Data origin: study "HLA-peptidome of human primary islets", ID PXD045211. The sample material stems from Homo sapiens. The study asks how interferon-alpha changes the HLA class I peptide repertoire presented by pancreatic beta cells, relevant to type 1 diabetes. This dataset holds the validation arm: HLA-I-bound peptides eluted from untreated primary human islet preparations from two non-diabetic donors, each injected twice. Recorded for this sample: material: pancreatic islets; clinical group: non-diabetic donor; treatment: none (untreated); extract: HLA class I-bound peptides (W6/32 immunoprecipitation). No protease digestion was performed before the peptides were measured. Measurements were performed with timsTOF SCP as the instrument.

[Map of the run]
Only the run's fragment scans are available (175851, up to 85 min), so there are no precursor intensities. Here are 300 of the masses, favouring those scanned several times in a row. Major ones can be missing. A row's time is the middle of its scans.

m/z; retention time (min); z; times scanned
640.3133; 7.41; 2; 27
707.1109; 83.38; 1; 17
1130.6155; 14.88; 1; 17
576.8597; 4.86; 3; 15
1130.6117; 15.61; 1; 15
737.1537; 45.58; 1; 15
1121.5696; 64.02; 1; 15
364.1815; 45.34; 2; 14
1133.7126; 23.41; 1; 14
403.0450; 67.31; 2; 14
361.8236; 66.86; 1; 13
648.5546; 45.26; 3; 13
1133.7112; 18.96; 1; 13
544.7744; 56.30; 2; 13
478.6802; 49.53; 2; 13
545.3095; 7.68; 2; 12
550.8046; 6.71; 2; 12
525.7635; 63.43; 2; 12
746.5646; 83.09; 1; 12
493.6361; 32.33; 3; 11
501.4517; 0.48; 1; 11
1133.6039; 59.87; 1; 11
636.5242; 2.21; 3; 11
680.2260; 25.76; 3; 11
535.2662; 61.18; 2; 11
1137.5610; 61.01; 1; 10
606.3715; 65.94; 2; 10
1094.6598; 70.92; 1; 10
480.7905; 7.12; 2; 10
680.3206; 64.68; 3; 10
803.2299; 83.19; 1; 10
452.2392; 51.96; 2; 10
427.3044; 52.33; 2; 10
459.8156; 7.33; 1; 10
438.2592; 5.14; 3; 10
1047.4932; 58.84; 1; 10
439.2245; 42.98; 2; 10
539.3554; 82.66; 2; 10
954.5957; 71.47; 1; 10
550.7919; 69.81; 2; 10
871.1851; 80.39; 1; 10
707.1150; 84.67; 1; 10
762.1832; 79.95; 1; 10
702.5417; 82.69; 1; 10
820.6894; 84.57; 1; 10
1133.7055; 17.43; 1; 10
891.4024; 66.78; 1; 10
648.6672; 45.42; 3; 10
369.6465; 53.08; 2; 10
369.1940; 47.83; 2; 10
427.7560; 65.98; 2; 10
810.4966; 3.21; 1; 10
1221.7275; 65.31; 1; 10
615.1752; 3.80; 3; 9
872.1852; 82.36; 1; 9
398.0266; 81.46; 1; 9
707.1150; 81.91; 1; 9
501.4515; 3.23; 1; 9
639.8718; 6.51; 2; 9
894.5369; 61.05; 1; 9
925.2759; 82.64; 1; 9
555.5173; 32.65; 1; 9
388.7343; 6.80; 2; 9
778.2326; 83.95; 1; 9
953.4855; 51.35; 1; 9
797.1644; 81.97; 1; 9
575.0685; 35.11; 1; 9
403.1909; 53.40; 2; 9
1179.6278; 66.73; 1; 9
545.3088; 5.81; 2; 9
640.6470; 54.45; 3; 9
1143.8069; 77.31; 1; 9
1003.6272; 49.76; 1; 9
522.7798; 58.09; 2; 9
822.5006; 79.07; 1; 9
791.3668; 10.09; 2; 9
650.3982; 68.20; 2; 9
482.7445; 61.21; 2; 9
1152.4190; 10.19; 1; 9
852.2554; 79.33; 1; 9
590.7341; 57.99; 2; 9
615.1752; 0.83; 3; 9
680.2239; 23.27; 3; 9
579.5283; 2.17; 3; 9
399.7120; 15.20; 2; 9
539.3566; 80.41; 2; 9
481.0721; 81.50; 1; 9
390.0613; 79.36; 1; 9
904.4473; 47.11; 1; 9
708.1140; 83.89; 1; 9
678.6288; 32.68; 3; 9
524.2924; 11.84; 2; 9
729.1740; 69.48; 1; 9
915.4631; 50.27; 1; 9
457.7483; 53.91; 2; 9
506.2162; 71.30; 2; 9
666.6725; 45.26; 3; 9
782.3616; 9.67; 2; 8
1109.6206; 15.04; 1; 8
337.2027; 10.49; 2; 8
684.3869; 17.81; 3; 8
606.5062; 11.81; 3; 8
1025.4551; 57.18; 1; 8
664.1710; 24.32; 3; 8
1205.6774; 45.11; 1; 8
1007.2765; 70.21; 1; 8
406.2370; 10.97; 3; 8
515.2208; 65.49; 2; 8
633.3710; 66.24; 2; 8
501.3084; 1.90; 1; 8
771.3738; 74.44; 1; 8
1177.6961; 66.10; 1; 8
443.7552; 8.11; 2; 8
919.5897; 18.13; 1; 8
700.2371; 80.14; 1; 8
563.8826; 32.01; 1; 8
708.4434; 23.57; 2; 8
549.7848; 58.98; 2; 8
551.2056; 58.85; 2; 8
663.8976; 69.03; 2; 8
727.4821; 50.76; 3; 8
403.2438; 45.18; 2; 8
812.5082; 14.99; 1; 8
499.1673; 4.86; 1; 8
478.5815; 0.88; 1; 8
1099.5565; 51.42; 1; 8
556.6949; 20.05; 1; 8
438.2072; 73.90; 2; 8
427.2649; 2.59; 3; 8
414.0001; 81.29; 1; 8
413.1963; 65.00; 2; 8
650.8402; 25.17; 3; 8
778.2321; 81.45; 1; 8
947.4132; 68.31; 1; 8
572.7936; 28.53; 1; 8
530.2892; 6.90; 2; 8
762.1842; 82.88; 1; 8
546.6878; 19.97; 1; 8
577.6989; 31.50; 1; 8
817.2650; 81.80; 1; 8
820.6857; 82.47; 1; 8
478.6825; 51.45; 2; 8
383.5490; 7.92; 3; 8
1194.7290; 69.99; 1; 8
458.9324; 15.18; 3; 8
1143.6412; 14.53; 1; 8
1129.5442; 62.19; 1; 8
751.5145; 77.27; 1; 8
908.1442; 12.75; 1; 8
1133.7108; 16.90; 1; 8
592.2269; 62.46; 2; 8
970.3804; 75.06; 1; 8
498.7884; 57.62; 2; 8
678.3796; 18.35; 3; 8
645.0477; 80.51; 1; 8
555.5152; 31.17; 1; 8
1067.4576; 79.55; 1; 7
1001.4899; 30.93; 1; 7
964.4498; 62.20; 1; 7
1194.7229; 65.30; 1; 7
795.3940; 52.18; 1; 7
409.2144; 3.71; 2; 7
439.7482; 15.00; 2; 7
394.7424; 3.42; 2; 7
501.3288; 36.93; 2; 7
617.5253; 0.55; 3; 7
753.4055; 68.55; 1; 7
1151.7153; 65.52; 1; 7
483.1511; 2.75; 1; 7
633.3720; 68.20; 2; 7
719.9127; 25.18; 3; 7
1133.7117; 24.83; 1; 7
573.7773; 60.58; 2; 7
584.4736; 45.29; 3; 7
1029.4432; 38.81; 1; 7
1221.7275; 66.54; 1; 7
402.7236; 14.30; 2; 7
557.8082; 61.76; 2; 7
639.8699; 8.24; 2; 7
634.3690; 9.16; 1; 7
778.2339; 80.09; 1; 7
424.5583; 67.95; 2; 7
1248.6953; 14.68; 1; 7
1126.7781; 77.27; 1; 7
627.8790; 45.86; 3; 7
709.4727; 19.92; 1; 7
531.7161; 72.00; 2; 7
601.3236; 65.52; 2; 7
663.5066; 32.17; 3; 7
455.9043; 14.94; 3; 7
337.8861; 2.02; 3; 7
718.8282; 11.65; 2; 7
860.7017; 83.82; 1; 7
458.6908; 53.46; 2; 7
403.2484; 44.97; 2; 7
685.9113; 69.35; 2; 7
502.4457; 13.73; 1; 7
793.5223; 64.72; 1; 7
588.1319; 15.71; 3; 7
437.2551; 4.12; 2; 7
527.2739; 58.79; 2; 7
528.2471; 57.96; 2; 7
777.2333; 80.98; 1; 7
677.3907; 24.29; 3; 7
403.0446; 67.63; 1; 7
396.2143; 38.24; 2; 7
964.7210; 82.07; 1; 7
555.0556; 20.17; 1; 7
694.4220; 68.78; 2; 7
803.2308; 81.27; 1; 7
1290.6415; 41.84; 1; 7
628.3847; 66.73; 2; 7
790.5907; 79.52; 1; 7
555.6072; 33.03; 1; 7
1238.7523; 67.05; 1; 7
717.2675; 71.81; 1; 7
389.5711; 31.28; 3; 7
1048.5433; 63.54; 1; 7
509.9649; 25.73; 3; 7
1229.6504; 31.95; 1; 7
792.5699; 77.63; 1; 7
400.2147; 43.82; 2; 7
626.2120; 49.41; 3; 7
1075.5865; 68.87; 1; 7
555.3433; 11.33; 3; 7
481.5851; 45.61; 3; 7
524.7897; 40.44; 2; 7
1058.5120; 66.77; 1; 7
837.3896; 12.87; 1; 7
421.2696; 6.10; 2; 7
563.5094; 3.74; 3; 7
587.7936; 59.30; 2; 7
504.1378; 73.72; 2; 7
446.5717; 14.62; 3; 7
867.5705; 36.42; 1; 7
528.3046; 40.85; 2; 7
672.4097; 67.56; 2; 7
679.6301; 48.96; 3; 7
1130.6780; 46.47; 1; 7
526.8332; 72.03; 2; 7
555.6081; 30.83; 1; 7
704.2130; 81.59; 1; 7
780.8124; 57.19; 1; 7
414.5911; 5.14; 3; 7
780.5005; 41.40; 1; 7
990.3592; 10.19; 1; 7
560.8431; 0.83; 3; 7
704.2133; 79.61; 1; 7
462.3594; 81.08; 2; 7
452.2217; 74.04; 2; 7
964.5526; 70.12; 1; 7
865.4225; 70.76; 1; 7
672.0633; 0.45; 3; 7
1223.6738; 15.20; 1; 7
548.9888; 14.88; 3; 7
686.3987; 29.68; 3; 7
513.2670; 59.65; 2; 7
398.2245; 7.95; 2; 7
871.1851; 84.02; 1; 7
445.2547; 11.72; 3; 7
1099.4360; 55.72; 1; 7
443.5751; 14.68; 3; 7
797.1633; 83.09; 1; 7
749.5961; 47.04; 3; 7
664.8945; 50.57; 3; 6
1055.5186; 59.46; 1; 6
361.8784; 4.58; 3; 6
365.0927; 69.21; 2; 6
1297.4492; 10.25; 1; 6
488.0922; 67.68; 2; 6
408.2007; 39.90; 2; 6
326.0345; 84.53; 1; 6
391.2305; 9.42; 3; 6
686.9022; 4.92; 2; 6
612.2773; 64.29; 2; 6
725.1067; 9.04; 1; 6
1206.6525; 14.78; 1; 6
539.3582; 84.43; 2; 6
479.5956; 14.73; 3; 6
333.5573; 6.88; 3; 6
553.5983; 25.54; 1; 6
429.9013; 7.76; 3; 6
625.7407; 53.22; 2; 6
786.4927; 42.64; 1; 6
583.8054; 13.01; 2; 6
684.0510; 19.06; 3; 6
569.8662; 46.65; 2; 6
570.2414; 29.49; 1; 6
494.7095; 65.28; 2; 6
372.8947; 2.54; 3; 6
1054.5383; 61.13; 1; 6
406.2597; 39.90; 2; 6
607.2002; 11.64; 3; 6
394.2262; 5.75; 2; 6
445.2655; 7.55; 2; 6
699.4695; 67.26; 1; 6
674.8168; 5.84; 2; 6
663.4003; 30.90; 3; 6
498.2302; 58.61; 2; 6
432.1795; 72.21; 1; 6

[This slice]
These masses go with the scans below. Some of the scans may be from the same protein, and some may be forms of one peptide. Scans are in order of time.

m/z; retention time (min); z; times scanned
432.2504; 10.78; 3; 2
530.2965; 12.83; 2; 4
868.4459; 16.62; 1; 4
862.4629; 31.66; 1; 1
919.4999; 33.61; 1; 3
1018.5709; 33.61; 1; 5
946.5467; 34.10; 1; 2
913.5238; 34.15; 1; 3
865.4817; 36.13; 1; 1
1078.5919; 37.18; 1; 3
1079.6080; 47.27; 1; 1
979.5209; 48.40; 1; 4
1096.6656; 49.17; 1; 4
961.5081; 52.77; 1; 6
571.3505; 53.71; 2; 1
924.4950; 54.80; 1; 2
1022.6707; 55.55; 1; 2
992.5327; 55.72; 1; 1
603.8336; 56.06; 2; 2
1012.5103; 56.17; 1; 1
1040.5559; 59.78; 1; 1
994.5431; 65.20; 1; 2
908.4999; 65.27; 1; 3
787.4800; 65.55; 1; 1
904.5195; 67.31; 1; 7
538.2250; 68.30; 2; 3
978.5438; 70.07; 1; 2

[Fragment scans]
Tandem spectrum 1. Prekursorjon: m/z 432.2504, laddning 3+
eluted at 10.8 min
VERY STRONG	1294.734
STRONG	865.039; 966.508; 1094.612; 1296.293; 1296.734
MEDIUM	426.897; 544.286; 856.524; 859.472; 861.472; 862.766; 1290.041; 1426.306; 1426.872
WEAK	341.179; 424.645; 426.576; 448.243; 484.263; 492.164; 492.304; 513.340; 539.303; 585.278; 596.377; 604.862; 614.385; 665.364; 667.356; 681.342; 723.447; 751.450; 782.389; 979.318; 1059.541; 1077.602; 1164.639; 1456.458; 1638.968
Suggested sequence: SLKALTHNGTPR, high, 99%
Identified fragments: 544.286 -> y(5); 681.342 -> y(6); 341.179 -> y(6) 2+; 782.389 -> y(7); 448.243 -> y(8) 2+; 966.508 -> y(9); 1094.612 -> y(10); 513.340 -> b(5); 614.385 -> b(6); 751.450 -> b(7); 1077.602 -> y(10)-NH3; 539.303 -> y(10)-NH3 2+; 596.377 -> b(6)-H2O; 723.447 -> a(7); 426.576 -> prec-NH3 3+; 1294.734 -> prec

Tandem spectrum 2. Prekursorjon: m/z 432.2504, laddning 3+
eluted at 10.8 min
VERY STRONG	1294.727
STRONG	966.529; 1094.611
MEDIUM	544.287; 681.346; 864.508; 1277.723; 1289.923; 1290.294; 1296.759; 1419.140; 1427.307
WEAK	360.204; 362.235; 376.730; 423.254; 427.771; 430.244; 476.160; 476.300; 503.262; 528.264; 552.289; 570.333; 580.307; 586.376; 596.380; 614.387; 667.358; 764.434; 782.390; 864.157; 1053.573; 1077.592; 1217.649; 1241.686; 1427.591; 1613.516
The same precursor as scan 1 and at about the same time. Shared peaks include scan 1's b(6), y(5), y(6), y(7), y(9) and y(10).
Suggested sequence: SLKALTHNGTPR, high, 99%
Identified fragments: 430.244 -> y(4); 544.287 -> y(5); 681.346 -> y(6); 782.390 -> y(7); 966.529 -> y(9); 1094.611 -> y(10); 614.387 -> b(6); 1077.592 -> y(10)-NH3; 596.380 -> b(6)-H2O; 1294.727 -> prec

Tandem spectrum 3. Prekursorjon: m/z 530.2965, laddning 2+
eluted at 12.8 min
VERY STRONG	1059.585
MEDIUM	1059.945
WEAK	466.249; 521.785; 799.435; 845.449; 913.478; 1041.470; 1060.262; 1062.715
Suggested sequence: TIDERAINK, fairly high, 90%
Identified fragments: 845.449 -> y(7); 799.435 -> b(7); 913.478 -> b(8); 521.785 -> prec-NH3 2+; 1059.585 -> prec

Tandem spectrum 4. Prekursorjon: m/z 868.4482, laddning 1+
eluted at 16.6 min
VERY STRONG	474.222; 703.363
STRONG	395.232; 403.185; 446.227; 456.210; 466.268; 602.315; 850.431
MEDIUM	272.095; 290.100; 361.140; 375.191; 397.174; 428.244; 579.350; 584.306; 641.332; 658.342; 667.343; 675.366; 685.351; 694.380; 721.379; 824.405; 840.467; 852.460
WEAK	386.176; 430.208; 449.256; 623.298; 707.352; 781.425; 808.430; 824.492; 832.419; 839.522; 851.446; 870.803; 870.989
Suggested sequence: SSDIAKTF, high, 99%
Identified fragments: 395.232 -> y(3); 466.268 -> y(4); 579.350 -> y(5); 694.380 -> y(6); 781.425 -> y(7); 290.100 -> b(3); 403.185 -> b(4); 474.222 -> b(5); 602.315 -> b(6); 703.363 -> b(7); 456.210 -> b(5)-H2O; 584.306 -> b(6)-H2O; 685.351 -> b(7)-H2O; 375.191 -> a(4); 446.227 -> a(5); 675.366 -> a(7); 850.431 -> prec-H2O; 851.446 -> prec-H2O isotope

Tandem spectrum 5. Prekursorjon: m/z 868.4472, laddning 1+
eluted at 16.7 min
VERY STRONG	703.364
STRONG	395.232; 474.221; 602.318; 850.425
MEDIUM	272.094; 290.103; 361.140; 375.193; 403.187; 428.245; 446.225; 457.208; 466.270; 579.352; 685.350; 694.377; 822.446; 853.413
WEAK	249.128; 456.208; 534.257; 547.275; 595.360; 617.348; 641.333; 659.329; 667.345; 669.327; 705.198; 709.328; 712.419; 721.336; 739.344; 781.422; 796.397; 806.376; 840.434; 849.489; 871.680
Same precursor as scan 4 and at about the same time. Recurring here: that scan's b(5), b(6), b(7), y(3), y(4), y(5), y(6) and y(7).
Suggested sequence: SSDIAKTF, high, 99%
Identified fragments: 395.232 -> y(3); 466.270 -> y(4); 579.352 -> y(5); 694.377 -> y(6); 781.422 -> y(7); 290.103 -> b(3); 403.187 -> b(4); 474.221 -> b(5); 602.318 -> b(6); 703.364 -> b(7); 249.128 -> y(2)-H2O; 456.208 -> b(5)-H2O; 685.350 -> b(7)-H2O; 375.193 -> a(4); 446.225 -> a(5); 850.425 -> prec-H2O

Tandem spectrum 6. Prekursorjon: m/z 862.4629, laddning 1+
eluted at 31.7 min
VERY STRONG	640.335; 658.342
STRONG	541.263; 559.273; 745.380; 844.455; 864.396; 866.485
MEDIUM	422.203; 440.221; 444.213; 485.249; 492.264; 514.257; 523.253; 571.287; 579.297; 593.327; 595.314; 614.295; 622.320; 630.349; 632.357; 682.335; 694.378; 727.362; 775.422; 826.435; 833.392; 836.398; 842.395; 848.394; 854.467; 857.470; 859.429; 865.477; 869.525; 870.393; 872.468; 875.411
Suggested sequence: SPVSSTVSV, high, 99%
Identified fragments: 492.264 -> y(5); 579.297 -> y(6); 775.422 -> y(8); 559.273 -> b(6); 658.342 -> b(7); 745.380 -> b(8); 440.221 -> b(5)-H2O; 541.263 -> b(6)-H2O; 640.335 -> b(7)-H2O; 727.362 -> b(8)-H2O; 630.349 -> a(7); 844.455 -> prec-H2O

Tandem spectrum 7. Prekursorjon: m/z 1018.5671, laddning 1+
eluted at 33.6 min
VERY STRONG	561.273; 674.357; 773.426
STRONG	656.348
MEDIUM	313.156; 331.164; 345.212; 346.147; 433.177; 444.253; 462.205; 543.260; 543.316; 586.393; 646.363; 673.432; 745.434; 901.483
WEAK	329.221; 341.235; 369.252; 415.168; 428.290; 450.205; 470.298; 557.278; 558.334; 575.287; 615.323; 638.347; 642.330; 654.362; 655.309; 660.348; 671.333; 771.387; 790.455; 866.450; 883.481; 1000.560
Suggested sequence: VMDSKIVQV, high, 99%
Identified fragments: 345.212 -> y(3); 586.393 -> y(5); 673.432 -> y(6); 346.147 -> b(3); 433.177 -> b(4); 561.273 -> b(5); 674.357 -> b(6); 773.426 -> b(7); 901.483 -> b(8); 415.168 -> b(4)-H2O; 543.260 -> b(5)-H2O; 656.348 -> b(6)-H2O; 883.481 -> b(8)-H2O; 646.363 -> a(6); 745.434 -> a(7); 1000.560 -> prec-H2O; 313.156 -> int(DSK-H2O); 329.221 -> int(SKI); 331.164 -> int(DSK); 428.290 -> int(SKIV); 444.253 -> int(DSKI); 462.205 -> int(MDSK)

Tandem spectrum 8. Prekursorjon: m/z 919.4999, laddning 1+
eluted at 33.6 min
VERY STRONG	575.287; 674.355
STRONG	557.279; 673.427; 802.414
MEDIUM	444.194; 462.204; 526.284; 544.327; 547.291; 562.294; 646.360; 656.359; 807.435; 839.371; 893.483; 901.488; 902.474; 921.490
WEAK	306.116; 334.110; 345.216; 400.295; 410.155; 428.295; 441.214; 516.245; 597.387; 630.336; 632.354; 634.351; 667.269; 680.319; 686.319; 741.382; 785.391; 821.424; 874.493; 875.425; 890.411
Against scan 7, the neutral mass is about 99.07 Da lighter. The peaks in common include scan 7's y(3) and y(6). Moved by the same mass: scan 7's b(4) to 334.110 (b(3) here), b(5) to 462.204 (b(4) here), b(6) to 575.287 (b(5) here), b(7) to 674.355 (b(6) here), b(8) to 802.414 (b(7) here).
Suggested sequence: MDSKIVQV, high, 99%
Identified fragments: 345.216 -> y(3); 673.427 -> y(6); 334.110 -> b(3); 462.204 -> b(4); 575.287 -> b(5); 674.355 -> b(6); 802.414 -> b(7); 444.194 -> b(4)-H2O; 557.279 -> b(5)-H2O; 785.391 -> b(7)-NH3; 306.116 -> a(3); 547.291 -> a(5); 646.360 -> a(6); 901.488 -> prec-H2O; 902.474 -> prec-NH3; 428.295 -> int(SKIV)

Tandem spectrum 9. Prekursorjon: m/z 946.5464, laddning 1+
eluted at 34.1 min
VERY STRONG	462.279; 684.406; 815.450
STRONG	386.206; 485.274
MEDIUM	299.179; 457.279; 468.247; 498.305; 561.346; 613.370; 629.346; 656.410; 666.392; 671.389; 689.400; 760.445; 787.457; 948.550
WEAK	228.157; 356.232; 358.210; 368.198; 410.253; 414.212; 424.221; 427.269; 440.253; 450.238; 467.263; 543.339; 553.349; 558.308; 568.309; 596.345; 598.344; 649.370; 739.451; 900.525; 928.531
Suggested sequence: SVAQVKAMI, high, 99%
Identified fragments: 462.279 -> y(4); 561.346 -> y(5); 689.400 -> y(6); 760.445 -> y(7); 386.206 -> b(4); 485.274 -> b(5); 613.370 -> b(6); 684.406 -> b(7); 815.450 -> b(8); 368.198 -> b(4)-H2O; 467.263 -> b(5)-H2O; 468.247 -> b(5)-NH3; 596.345 -> b(6)-NH3; 666.392 -> b(7)-H2O; 358.210 -> a(4); 457.279 -> a(5); 656.410 -> a(7); 787.457 -> a(8); 928.531 -> prec-H2O; 356.232 -> int(QVK); 427.269 -> int(AQVK)

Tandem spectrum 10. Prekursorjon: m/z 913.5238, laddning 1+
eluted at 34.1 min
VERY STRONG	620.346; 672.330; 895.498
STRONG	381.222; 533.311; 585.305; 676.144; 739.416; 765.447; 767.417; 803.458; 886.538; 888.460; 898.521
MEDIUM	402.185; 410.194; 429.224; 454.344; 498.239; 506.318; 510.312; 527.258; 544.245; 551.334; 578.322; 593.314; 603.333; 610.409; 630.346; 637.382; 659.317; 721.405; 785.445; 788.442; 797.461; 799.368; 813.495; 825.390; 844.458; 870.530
Suggested sequence: KLSGFSFK, high, 99%
Identified fragments: 381.222 -> y(3); 585.305 -> y(5); 672.330 -> y(6); 785.445 -> y(7); 533.311 -> b(5); 620.346 -> b(6); 767.417 -> b(7); 603.333 -> b(6)-NH3; 739.416 -> a(7); 895.498 -> prec-H2O

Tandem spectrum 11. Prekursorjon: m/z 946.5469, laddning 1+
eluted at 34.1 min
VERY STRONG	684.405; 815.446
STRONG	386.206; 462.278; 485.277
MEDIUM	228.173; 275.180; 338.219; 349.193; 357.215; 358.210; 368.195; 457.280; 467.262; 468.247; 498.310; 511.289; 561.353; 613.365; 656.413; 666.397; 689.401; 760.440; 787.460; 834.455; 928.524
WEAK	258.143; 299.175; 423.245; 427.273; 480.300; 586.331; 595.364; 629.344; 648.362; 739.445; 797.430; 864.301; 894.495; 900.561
The same precursor as scan 9 and at about the same time. Shared peaks include scan 9's b(5), b(6), b(7), b(8), y(4), y(5), y(6) and y(7).
Suggested sequence: SVAQVKAMI, high, 99%
Identified fragments: 462.278 -> y(4); 561.353 -> y(5); 689.401 -> y(6); 760.440 -> y(7); 258.143 -> b(3); 386.206 -> b(4); 485.277 -> b(5); 613.365 -> b(6); 684.405 -> b(7); 815.446 -> b(8); 368.195 -> b(4)-H2O; 467.262 -> b(5)-H2O; 468.247 -> b(5)-NH3; 595.364 -> b(6)-H2O; 666.397 -> b(7)-H2O; 797.430 -> b(8)-H2O; 358.210 -> a(4); 457.280 -> a(5); 656.413 -> a(7); 787.460 -> a(8); 928.524 -> prec-H2O; 228.173 -> int(VK); 299.175 -> int(VAQ); 427.273 -> int(AQVK)

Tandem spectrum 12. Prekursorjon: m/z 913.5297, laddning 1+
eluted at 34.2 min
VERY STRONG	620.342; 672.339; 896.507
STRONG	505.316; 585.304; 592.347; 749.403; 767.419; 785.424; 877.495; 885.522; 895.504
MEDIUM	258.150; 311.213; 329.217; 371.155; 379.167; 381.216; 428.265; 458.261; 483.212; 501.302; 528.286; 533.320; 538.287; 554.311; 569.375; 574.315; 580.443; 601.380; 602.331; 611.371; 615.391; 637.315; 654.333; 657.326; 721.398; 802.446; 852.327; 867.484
The same precursor as scan 10 and at about the same time. Recurring here: scan 10's b(5), b(6), b(7), y(3), y(5) and y(6).
Suggested sequence: KLSGFSFK, high, 99%
Identified fragments: 381.216 -> y(3); 528.286 -> y(4); 585.304 -> y(5); 672.339 -> y(6); 785.424 -> y(7); 329.217 -> b(3); 533.320 -> b(5); 620.342 -> b(6); 767.419 -> b(7); 654.333 -> y(6)-H2O; 602.331 -> b(6)-H2O; 749.403 -> b(7)-H2O; 505.316 -> a(5); 592.347 -> a(6); 895.504 -> prec-H2O; 896.507 -> prec-NH3; 258.150 -> int(LSG); 379.167 -> int(SGFS)

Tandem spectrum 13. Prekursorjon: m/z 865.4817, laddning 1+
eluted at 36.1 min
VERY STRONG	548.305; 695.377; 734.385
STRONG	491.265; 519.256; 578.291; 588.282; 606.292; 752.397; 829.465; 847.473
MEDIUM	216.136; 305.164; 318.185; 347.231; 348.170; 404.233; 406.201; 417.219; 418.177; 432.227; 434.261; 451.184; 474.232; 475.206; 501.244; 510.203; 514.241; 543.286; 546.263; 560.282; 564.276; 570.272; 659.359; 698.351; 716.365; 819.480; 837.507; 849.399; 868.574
Suggested sequence: GLFGGSSKI, high, 99%
Identified fragments: 347.231 -> y(3); 434.261 -> y(4); 548.305 -> y(6); 695.377 -> y(7); 318.185 -> b(3); 432.227 -> b(5); 519.256 -> b(6); 606.292 -> b(7); 734.385 -> b(8); 501.244 -> b(6)-H2O; 588.282 -> b(7)-H2O; 716.365 -> b(8)-H2O; 404.233 -> a(5); 491.265 -> a(6); 578.291 -> a(7); 847.473 -> prec-H2O; 216.136 -> int(SK)

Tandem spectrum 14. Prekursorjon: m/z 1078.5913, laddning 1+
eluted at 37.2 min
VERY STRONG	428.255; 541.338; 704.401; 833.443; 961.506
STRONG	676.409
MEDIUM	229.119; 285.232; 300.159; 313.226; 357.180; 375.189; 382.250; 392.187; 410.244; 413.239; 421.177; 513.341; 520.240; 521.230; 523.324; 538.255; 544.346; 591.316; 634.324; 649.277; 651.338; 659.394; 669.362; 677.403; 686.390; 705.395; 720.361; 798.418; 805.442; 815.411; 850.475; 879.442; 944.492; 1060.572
Suggested sequence: KAIDIYEQV, high, 99%
Identified fragments: 375.189 -> y(3); 538.255 -> y(4); 651.338 -> y(5); 879.442 -> y(7); 313.226 -> b(3); 428.255 -> b(4); 541.338 -> b(5); 704.401 -> b(6); 833.443 -> b(7); 961.506 -> b(8); 357.180 -> y(3)-H2O; 520.240 -> y(4)-H2O; 521.230 -> y(4)-NH3; 410.244 -> b(4)-H2O; 523.324 -> b(5)-H2O; 686.390 -> b(6)-H2O; 285.232 -> a(3); 513.341 -> a(5); 676.409 -> a(6); 805.442 -> a(7); 1060.572 -> prec-H2O; 229.119 -> int(ID); 300.159 -> int(AID); 392.187 -> int(DIY); 413.239 -> int(AIDI); 421.177 -> int(YEQ); 677.403 -> a(6) isotope; 705.395 -> b(6) isotope

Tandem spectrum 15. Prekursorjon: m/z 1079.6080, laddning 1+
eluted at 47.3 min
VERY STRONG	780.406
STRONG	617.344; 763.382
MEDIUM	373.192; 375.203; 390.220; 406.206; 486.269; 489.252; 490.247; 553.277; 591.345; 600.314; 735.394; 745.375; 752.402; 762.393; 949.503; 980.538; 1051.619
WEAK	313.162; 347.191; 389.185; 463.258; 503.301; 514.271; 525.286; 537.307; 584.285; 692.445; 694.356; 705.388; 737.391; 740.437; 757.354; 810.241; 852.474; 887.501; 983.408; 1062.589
Suggested sequence: NLFNKYPAL, high, 99%
Identified fragments: 463.258 -> y(4); 591.345 -> y(5); 705.388 -> y(6); 852.474 -> y(7); 375.203 -> b(3); 489.252 -> b(4); 617.344 -> b(5); 780.406 -> b(6); 600.314 -> b(5)-NH3; 762.393 -> b(6)-H2O; 763.382 -> b(6)-NH3; 752.402 -> a(6); 1062.589 -> prec-NH3; 390.220 -> int(FNK); 406.206 -> int(NKY); 503.301 -> int(LFNK); 553.277 -> int(FNKY); 490.247 -> b(4) isotope

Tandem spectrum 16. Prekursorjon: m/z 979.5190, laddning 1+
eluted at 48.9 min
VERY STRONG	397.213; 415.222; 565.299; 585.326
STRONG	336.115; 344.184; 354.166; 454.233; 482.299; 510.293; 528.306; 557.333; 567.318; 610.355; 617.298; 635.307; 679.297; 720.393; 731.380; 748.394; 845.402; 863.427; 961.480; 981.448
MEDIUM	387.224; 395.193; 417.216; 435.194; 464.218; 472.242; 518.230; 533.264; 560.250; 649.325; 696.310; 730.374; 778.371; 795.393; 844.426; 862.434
Suggested sequence: ALTELGYNV, high, 99%
Identified fragments: 395.193 -> y(3); 565.299 -> y(5); 795.393 -> y(7); 415.222 -> b(4); 528.306 -> b(5); 585.326 -> b(6); 748.394 -> b(7); 862.434 -> b(8); 435.194 -> y(4)-NH3; 778.371 -> y(7)-NH3; 397.213 -> b(4)-H2O; 510.293 -> b(5)-H2O; 567.318 -> b(6)-H2O; 730.374 -> b(7)-H2O; 844.426 -> b(8)-H2O; 845.402 -> b(8)-NH3; 387.224 -> a(4); 557.333 -> a(6); 720.393 -> a(7); 344.184 -> int(LTE)

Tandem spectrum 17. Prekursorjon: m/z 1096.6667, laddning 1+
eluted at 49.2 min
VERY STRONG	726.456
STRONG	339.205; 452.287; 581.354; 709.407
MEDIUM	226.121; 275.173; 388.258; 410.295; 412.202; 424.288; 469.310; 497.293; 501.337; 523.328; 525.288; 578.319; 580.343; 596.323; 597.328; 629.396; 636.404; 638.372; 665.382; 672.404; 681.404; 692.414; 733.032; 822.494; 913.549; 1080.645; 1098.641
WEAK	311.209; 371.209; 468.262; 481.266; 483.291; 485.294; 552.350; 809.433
Suggested sequence: ALWPQIIQK, high, 99%
Identified fragments: 275.173 -> y(2); 388.258 -> y(3); 501.337 -> y(4); 629.396 -> y(5); 726.456 -> y(6); 371.209 -> b(3); 468.262 -> b(4); 596.323 -> b(5); 709.407 -> b(6); 822.494 -> b(7); 578.319 -> b(5)-H2O; 681.404 -> a(6); 339.205 -> int(PQI); 412.202 -> int(WPQ); 452.287 -> int(PQII); 483.291 -> int(QIIQ); 525.288 -> int(LWPQ); 580.343 -> int(PQIIQ)

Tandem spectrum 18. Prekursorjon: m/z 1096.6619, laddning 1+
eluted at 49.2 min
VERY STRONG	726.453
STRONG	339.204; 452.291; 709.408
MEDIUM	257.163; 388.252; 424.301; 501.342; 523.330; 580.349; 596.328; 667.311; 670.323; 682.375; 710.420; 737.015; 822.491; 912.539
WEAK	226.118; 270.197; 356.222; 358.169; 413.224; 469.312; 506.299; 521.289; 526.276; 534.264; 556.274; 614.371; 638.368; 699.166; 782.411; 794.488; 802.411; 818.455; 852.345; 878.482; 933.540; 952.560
The same precursor as scan 17 and at about the same time. Recurring here: scan 17's b(5), b(6), b(7), y(3), y(4) and y(6).
Suggested sequence: ALWPQIIQK, high, 99%
Identified fragments: 388.252 -> y(3); 501.342 -> y(4); 726.453 -> y(6); 912.539 -> y(7); 596.328 -> b(5); 709.408 -> b(6); 822.491 -> b(7); 257.163 -> y(2)-H2O; 794.488 -> a(7); 226.118 -> int(PQ); 339.204 -> int(PQI); 452.291 -> int(PQII); 580.349 -> int(PQIIQ); 710.420 -> b(6) isotope

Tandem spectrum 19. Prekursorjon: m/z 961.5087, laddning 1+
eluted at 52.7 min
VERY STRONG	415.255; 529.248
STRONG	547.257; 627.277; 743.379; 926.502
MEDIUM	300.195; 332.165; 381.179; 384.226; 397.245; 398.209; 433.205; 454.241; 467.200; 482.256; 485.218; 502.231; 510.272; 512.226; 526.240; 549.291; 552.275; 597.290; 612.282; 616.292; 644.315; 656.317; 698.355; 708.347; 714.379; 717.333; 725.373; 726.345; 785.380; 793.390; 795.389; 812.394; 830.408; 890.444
Suggested sequence: SLMTNPVSI, high, 99%
Identified fragments: 415.255 -> y(4); 332.165 -> b(3); 433.205 -> b(4); 547.257 -> b(5); 644.315 -> b(6); 743.379 -> b(7); 830.408 -> b(8); 300.195 -> y(3)-H2O; 397.245 -> y(4)-H2O; 529.248 -> b(5)-H2O; 627.277 -> b(6)-NH3; 725.373 -> b(7)-H2O; 726.345 -> b(7)-NH3; 812.394 -> b(8)-H2O; 398.209 -> int(NPVS)

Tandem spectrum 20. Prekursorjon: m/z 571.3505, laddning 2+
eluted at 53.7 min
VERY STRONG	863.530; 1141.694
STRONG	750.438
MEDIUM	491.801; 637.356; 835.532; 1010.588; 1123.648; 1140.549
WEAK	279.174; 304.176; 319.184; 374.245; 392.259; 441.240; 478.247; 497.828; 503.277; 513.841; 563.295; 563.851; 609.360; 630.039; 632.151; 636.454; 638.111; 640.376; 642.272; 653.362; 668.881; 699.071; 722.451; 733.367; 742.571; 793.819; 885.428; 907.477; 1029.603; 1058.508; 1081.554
Suggested sequence: FRHPVLIFI, high, 98%
Identified fragments: 279.174 -> y(2); 392.259 -> y(3); 497.828 -> y(8) 2+; 304.176 -> b(2); 441.240 -> b(3); 637.356 -> b(5); 319.184 -> b(5) 2+; 750.438 -> b(6); 863.530 -> b(7); 1010.588 -> b(8); 374.245 -> y(3)-H2O; 609.360 -> a(5); 722.451 -> a(6); 835.532 -> a(7); 1141.694 -> prec

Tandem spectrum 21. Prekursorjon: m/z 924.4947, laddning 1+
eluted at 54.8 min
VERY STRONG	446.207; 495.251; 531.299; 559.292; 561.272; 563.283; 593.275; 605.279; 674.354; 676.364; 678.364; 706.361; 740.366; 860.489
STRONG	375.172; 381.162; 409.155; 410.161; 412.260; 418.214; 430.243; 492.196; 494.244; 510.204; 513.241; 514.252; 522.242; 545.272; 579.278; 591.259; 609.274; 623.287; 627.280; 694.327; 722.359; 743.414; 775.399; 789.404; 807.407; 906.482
Suggested sequence: AIIGGM[Oxidation]FTV, high, 98%
Identified fragments: 513.241 -> y(4); 627.280 -> y(6); 740.366 -> y(7); 412.260 -> b(5); 559.292 -> b(6); 706.361 -> b(7); 807.407 -> b(8); 563.283 -> y(6)-CH4SO; 609.274 -> y(6)-H2O; 676.364 -> y(7)-CH4SO; 722.359 -> y(7)-H2O; 743.414 -> b(8)-CH4SO; 789.404 -> b(8)-H2O; 531.299 -> a(6); 678.364 -> a(7); 860.489 -> prec-CH4SO; 906.482 -> prec-H2O; 375.172 -> int(IGGM[Oxidation]); 409.155 -> int(GGM[Oxidation]F); 514.252 -> y(4) isotope

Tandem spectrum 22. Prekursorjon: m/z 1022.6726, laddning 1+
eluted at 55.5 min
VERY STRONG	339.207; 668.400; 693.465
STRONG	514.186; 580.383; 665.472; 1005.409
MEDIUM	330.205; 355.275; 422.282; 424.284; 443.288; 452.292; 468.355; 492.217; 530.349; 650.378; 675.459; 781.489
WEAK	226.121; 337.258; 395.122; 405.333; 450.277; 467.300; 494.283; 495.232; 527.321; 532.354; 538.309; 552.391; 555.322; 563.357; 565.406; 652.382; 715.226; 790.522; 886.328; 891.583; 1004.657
Suggested sequence: KLIPQLPTL, high, 99%
Identified fragments: 330.205 -> y(3); 443.288 -> y(4); 668.400 -> y(6); 781.489 -> y(7); 355.275 -> b(3); 580.383 -> b(5); 693.465 -> b(6); 790.522 -> b(7); 891.583 -> b(8); 650.378 -> y(6)-H2O; 563.357 -> b(5)-NH3; 675.459 -> b(6)-H2O; 552.391 -> a(5); 665.472 -> a(6); 1004.657 -> prec-H2O; 226.121 -> int(PQ); 339.207 -> int(IPQ); 452.292 -> int(LIPQ)

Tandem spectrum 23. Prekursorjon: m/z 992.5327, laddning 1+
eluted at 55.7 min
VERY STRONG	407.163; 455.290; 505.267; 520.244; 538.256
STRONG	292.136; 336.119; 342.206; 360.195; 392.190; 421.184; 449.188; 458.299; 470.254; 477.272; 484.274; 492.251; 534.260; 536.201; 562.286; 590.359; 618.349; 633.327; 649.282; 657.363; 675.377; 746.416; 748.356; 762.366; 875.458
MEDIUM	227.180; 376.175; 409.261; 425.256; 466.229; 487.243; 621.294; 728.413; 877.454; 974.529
Suggested sequence: ILLDYGAEV, high, 99%
Identified fragments: 538.256 -> y(5); 227.180 -> b(2); 455.290 -> b(4); 618.349 -> b(5); 675.377 -> b(6); 746.416 -> b(7); 875.458 -> b(8); 520.244 -> y(5)-H2O; 748.356 -> y(7)-H2O; 657.363 -> b(6)-H2O; 590.359 -> a(5); 974.529 -> prec-H2O; 292.136 -> int(YGA); 336.119 -> int(DYG); 342.206 -> int(LLD); 392.190 -> int(LDY); 407.163 -> int(DYGA); 505.267 -> int(LLDY)

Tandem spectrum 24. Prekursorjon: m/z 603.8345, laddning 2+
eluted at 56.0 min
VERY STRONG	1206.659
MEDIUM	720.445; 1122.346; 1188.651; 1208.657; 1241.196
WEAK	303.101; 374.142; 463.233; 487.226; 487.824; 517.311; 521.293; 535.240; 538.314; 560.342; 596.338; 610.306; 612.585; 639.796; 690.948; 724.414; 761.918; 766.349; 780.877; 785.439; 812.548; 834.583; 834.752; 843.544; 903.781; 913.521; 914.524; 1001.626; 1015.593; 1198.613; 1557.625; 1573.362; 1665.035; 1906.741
Suggested sequence: [Acetyl]-MEALGKLKQF, fairly high, 90%
Identified fragments: 720.445 -> y(6); 517.311 -> y(9) 2+; 303.101 -> b(2); 374.142 -> b(3); 487.226 -> b(4); 785.439 -> b(7); 913.521 -> b(8); 521.293 -> b(9) 2+; 1015.593 -> y(9)-H2O; 1206.659 -> prec

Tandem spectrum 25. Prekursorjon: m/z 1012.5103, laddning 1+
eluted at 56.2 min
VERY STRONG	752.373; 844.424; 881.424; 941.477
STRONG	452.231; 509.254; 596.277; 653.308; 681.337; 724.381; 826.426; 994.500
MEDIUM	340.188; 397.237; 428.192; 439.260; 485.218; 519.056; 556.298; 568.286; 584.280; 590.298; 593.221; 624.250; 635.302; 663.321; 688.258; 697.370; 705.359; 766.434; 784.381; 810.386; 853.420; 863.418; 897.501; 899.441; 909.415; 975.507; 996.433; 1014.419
Suggested sequence: APPWGSGVEL, high, 99%
Identified fragments: 844.424 -> y(8); 941.477 -> y(9); 452.231 -> b(4); 509.254 -> b(5); 653.308 -> b(7); 752.373 -> b(8); 881.424 -> b(9); 635.302 -> b(7)-H2O; 724.381 -> a(8); 853.420 -> a(9); 994.500 -> prec-H2O; 428.192 -> int(PWGS); 485.218 -> int(PWGSG); 584.280 -> int(PWGSGV)

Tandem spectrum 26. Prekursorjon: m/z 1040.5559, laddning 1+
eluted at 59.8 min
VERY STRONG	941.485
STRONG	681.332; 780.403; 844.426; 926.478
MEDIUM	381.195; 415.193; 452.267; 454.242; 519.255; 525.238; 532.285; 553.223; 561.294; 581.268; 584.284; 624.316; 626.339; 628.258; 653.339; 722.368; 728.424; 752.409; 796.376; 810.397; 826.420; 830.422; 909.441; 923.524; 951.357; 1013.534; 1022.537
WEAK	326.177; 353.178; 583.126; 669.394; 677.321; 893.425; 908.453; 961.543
Suggested sequence: VPPWGSGVEL, high, 99%
Identified fragments: 561.294 -> y(6); 844.426 -> y(8); 941.485 -> y(9); 624.316 -> b(6); 681.332 -> b(7); 780.403 -> b(8); 909.441 -> b(9); 826.420 -> y(8)-H2O; 519.255 -> b(5)-H2O; 653.339 -> a(7); 752.409 -> a(8); 1022.537 -> prec-H2O; 381.195 -> int(PPW); 584.284 -> int(PWGSGV)

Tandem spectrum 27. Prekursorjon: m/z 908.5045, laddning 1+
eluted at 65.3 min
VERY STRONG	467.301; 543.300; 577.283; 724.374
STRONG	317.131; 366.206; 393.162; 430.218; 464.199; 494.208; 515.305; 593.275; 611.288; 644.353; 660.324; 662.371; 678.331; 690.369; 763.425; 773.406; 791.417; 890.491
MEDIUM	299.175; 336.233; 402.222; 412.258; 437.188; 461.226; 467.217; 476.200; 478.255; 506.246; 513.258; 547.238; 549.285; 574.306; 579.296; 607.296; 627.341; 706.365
Compared with scan 21, the neutral mass is about 15.99 Da lighter. The peaks in common include that scan's b(5). Shifted by that mass: scan 21's b(6) to 543.300, b(7) to 690.369, b(8) to 791.417, y(6) to 611.288, y(7) to 724.374.
Suggested sequence: AIIGGMFTV, high, 99%
Identified fragments: 366.206 -> y(3); 611.288 -> y(6); 724.374 -> y(7); 412.258 -> b(5); 543.300 -> b(6); 690.369 -> b(7); 791.417 -> b(8); 593.275 -> y(6)-H2O; 706.365 -> y(7)-H2O; 773.406 -> b(8)-H2O; 515.305 -> a(6); 662.371 -> a(7); 763.425 -> a(8); 890.491 -> prec-H2O; 393.162 -> int(GGMF); 437.188 -> int(GMFT)

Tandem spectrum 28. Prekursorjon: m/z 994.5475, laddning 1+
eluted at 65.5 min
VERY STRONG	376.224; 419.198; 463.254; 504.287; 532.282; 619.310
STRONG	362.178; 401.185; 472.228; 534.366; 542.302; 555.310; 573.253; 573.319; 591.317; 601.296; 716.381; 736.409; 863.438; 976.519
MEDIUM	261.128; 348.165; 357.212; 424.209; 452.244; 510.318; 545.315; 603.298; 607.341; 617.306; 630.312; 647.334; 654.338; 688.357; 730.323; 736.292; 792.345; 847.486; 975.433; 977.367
Suggested sequence: M[Oxidation]LTGISPFL, high, 99%
Identified fragments: 376.224 -> y(3); 463.254 -> y(4); 847.486 -> y(8); 261.128 -> b(2); 362.178 -> b(3); 419.198 -> b(4); 532.282 -> b(5); 619.310 -> b(6); 716.381 -> b(7); 863.438 -> b(8); 401.185 -> b(4)-H2O; 555.310 -> b(6)-CH4SO; 601.296 -> b(6)-H2O; 504.287 -> a(5); 591.317 -> a(6); 976.519 -> prec-H2O

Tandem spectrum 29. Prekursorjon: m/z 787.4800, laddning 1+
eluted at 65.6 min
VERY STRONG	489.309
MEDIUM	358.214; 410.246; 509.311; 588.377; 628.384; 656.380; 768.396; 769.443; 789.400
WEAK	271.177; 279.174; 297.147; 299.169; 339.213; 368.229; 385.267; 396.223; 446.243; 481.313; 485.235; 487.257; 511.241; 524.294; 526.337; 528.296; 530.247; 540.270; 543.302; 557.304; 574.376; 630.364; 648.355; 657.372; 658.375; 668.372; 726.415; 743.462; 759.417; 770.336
Suggested sequence: AGAVPIFI, high, 98%
Identified fragments: 279.174 -> y(2); 489.309 -> y(4); 588.377 -> y(5); 299.169 -> b(4); 396.223 -> b(5); 509.311 -> b(6); 656.380 -> b(7); 271.177 -> a(4); 368.229 -> a(5); 481.313 -> a(6); 628.384 -> a(7); 358.214 -> int(PIF); 657.372 -> b(7) isotope

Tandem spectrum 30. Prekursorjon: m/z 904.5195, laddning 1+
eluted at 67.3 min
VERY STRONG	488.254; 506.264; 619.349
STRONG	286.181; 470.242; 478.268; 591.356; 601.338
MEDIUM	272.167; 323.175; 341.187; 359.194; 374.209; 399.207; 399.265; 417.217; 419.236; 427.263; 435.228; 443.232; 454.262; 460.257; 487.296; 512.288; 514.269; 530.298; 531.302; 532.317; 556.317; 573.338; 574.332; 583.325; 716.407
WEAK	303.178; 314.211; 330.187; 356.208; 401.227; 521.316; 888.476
Suggested sequence: SLASFIPAV, fairly high, 85%; else VASTFIPGL, very low, 10%
Different peptides fit this precursor.
Identified fragments for the leading candidate: 286.181 -> y(3); 399.265 -> y(4); 272.167 -> b(3); 359.194 -> b(4); 506.264 -> b(5); 619.349 -> b(6); 716.407 -> b(7); 341.187 -> b(4)-H2O; 488.254 -> b(5)-H2O; 601.338 -> b(6)-H2O; 478.268 -> a(5); 591.356 -> a(6); 419.236 -> int(LASF)

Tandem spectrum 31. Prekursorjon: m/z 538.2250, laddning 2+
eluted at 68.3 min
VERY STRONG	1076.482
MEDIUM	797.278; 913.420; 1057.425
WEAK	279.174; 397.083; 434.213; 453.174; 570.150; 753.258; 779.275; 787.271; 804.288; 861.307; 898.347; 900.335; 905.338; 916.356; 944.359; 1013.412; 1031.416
Suggested sequence: not identified

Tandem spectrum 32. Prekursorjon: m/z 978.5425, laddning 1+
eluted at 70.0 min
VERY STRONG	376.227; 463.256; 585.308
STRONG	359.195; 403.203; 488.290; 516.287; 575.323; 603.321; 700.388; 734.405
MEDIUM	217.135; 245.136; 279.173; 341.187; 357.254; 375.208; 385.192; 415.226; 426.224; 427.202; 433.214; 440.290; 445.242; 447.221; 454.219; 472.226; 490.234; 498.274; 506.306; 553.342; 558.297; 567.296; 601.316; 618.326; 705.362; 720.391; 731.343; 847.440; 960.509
Relative to scan 28, the neutral mass is about 16.00 Da lighter. Recurring here: scan 28's y(3) and y(4). Shifted by that mass: scan 28's b(4) to 403.203, b(5) to 516.287, b(7) to 700.388, b(8) to 847.440.
Suggested sequence: MLTGISPFL, high, 99%
Identified fragments: 279.173 -> y(2); 376.227 -> y(3); 463.256 -> y(4); 734.405 -> y(7); 245.136 -> b(2); 403.203 -> b(4); 516.287 -> b(5); 603.321 -> b(6); 700.388 -> b(7); 847.440 -> b(8); 445.242 -> y(4)-H2O; 385.192 -> b(4)-H2O; 498.274 -> b(5)-H2O; 585.308 -> b(6)-H2O; 217.135 -> a(2); 375.208 -> a(4); 488.290 -> a(5); 575.323 -> a(6); 960.509 -> prec-H2O; 359.195 -> int(TGIS)

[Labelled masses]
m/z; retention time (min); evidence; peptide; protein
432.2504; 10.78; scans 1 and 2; SLKALTHNGTPR; RRAGC
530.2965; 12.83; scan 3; TIDERAINK; PLS3 (or a close relative)
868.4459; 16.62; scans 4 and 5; SSDIAKTF; PLS3
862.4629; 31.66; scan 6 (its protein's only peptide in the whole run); SPVSSTVSV; SRCAP (rests on one peptide)
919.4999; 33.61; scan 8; MDSKIVQV; KPNA1 (or a close relative)
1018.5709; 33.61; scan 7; VMDSKIVQV; KPNA1 (or a close relative)
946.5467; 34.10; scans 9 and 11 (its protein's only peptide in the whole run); SVAQVKAMI; UBD (rests on one peptide)
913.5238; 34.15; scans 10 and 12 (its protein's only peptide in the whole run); KLSGFSFK; MARCKS (rests on one peptide)
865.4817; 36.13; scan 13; GLFGGSSKI; NAPA
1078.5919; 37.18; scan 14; KAIDIYEQV; NAPA
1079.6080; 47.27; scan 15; NLFNKYPAL; PLS3
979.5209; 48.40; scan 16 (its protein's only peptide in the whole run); ALTELGYNV; TMEM60 (rests on one peptide)
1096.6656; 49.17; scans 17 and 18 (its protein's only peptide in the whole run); ALWPQIIQK; CASD1 (rests on one peptide)
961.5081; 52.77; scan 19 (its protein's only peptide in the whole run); SLMTNPVSI; TRIM38 (rests on one peptide)
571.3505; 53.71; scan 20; FRHPVLIFI; NOL11
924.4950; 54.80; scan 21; AIIGGM[Oxidation]FTV; ERGIC3
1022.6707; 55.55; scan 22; KLIPQLPTL; RRAGC (or a close relative)
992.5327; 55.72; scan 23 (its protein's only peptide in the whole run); ILLDYGAEV; ASB8 (rests on one peptide)
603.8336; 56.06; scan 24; [Acetyl]-MEALGKLKQF; ERGIC3
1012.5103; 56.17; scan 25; APPWGSGVEL; PSD4
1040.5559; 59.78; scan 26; VPPWGSGVEL; PSD4
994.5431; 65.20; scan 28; M[Oxidation]LTGISPFL; STK17A
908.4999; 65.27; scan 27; AIIGGMFTV; ERGIC3
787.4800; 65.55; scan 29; AGAVPIFI; KPNA1 (or a close relative)
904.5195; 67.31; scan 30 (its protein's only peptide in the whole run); SLASFIPAV; HAUS1 (rests on one peptide)
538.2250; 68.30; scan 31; unknown; -
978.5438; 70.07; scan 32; MLTGISPFL; STK17A

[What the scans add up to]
- Scans 1, 2 and 22: 2 peptides of Ras-related GTP-binding protein C (RRAGC, Q9HB90). These scans cover residues 235-243 and 385-396 of its 399 residues. 1 of the peptides could also come from a close relative.
- Scans 3, 4, 5 and 15: 3 peptides of Plastin-3 (PLS3, P13797). These scans cover residues 86-93, 177-185 and 372-380 of its 630 residues. 1 of the peptides could also come from a close relative.
- Scans 7, 8 and 29: 3 peptides of Importin subunit alpha-5 (KPNA1, P52294). These scans cover residues 168-175 and 434-442 of its 538 residues. Each could also come from a close relative.
- Scans 13 and 14: 2 peptides of Alpha-soluble NSF attachment protein (NAPA, P54920). These scans cover residues 30-38 and 180-188 of its 295 residues.
- Scans 21, 24 and 27: 2 peptides of Endoplasmic reticulum-Golgi intermediate compartment protein 3 (ERGIC3, Q9Y282). These scans cover residues 1-10 and 350-358 of its 383 residues.
- Scans 25 and 26: 2 peptides of PH and SEC7 domain-containing protein 4 (PSD4, Q8NDX1). These scans cover residues 63-72 and 104-113 of its 1056 residues.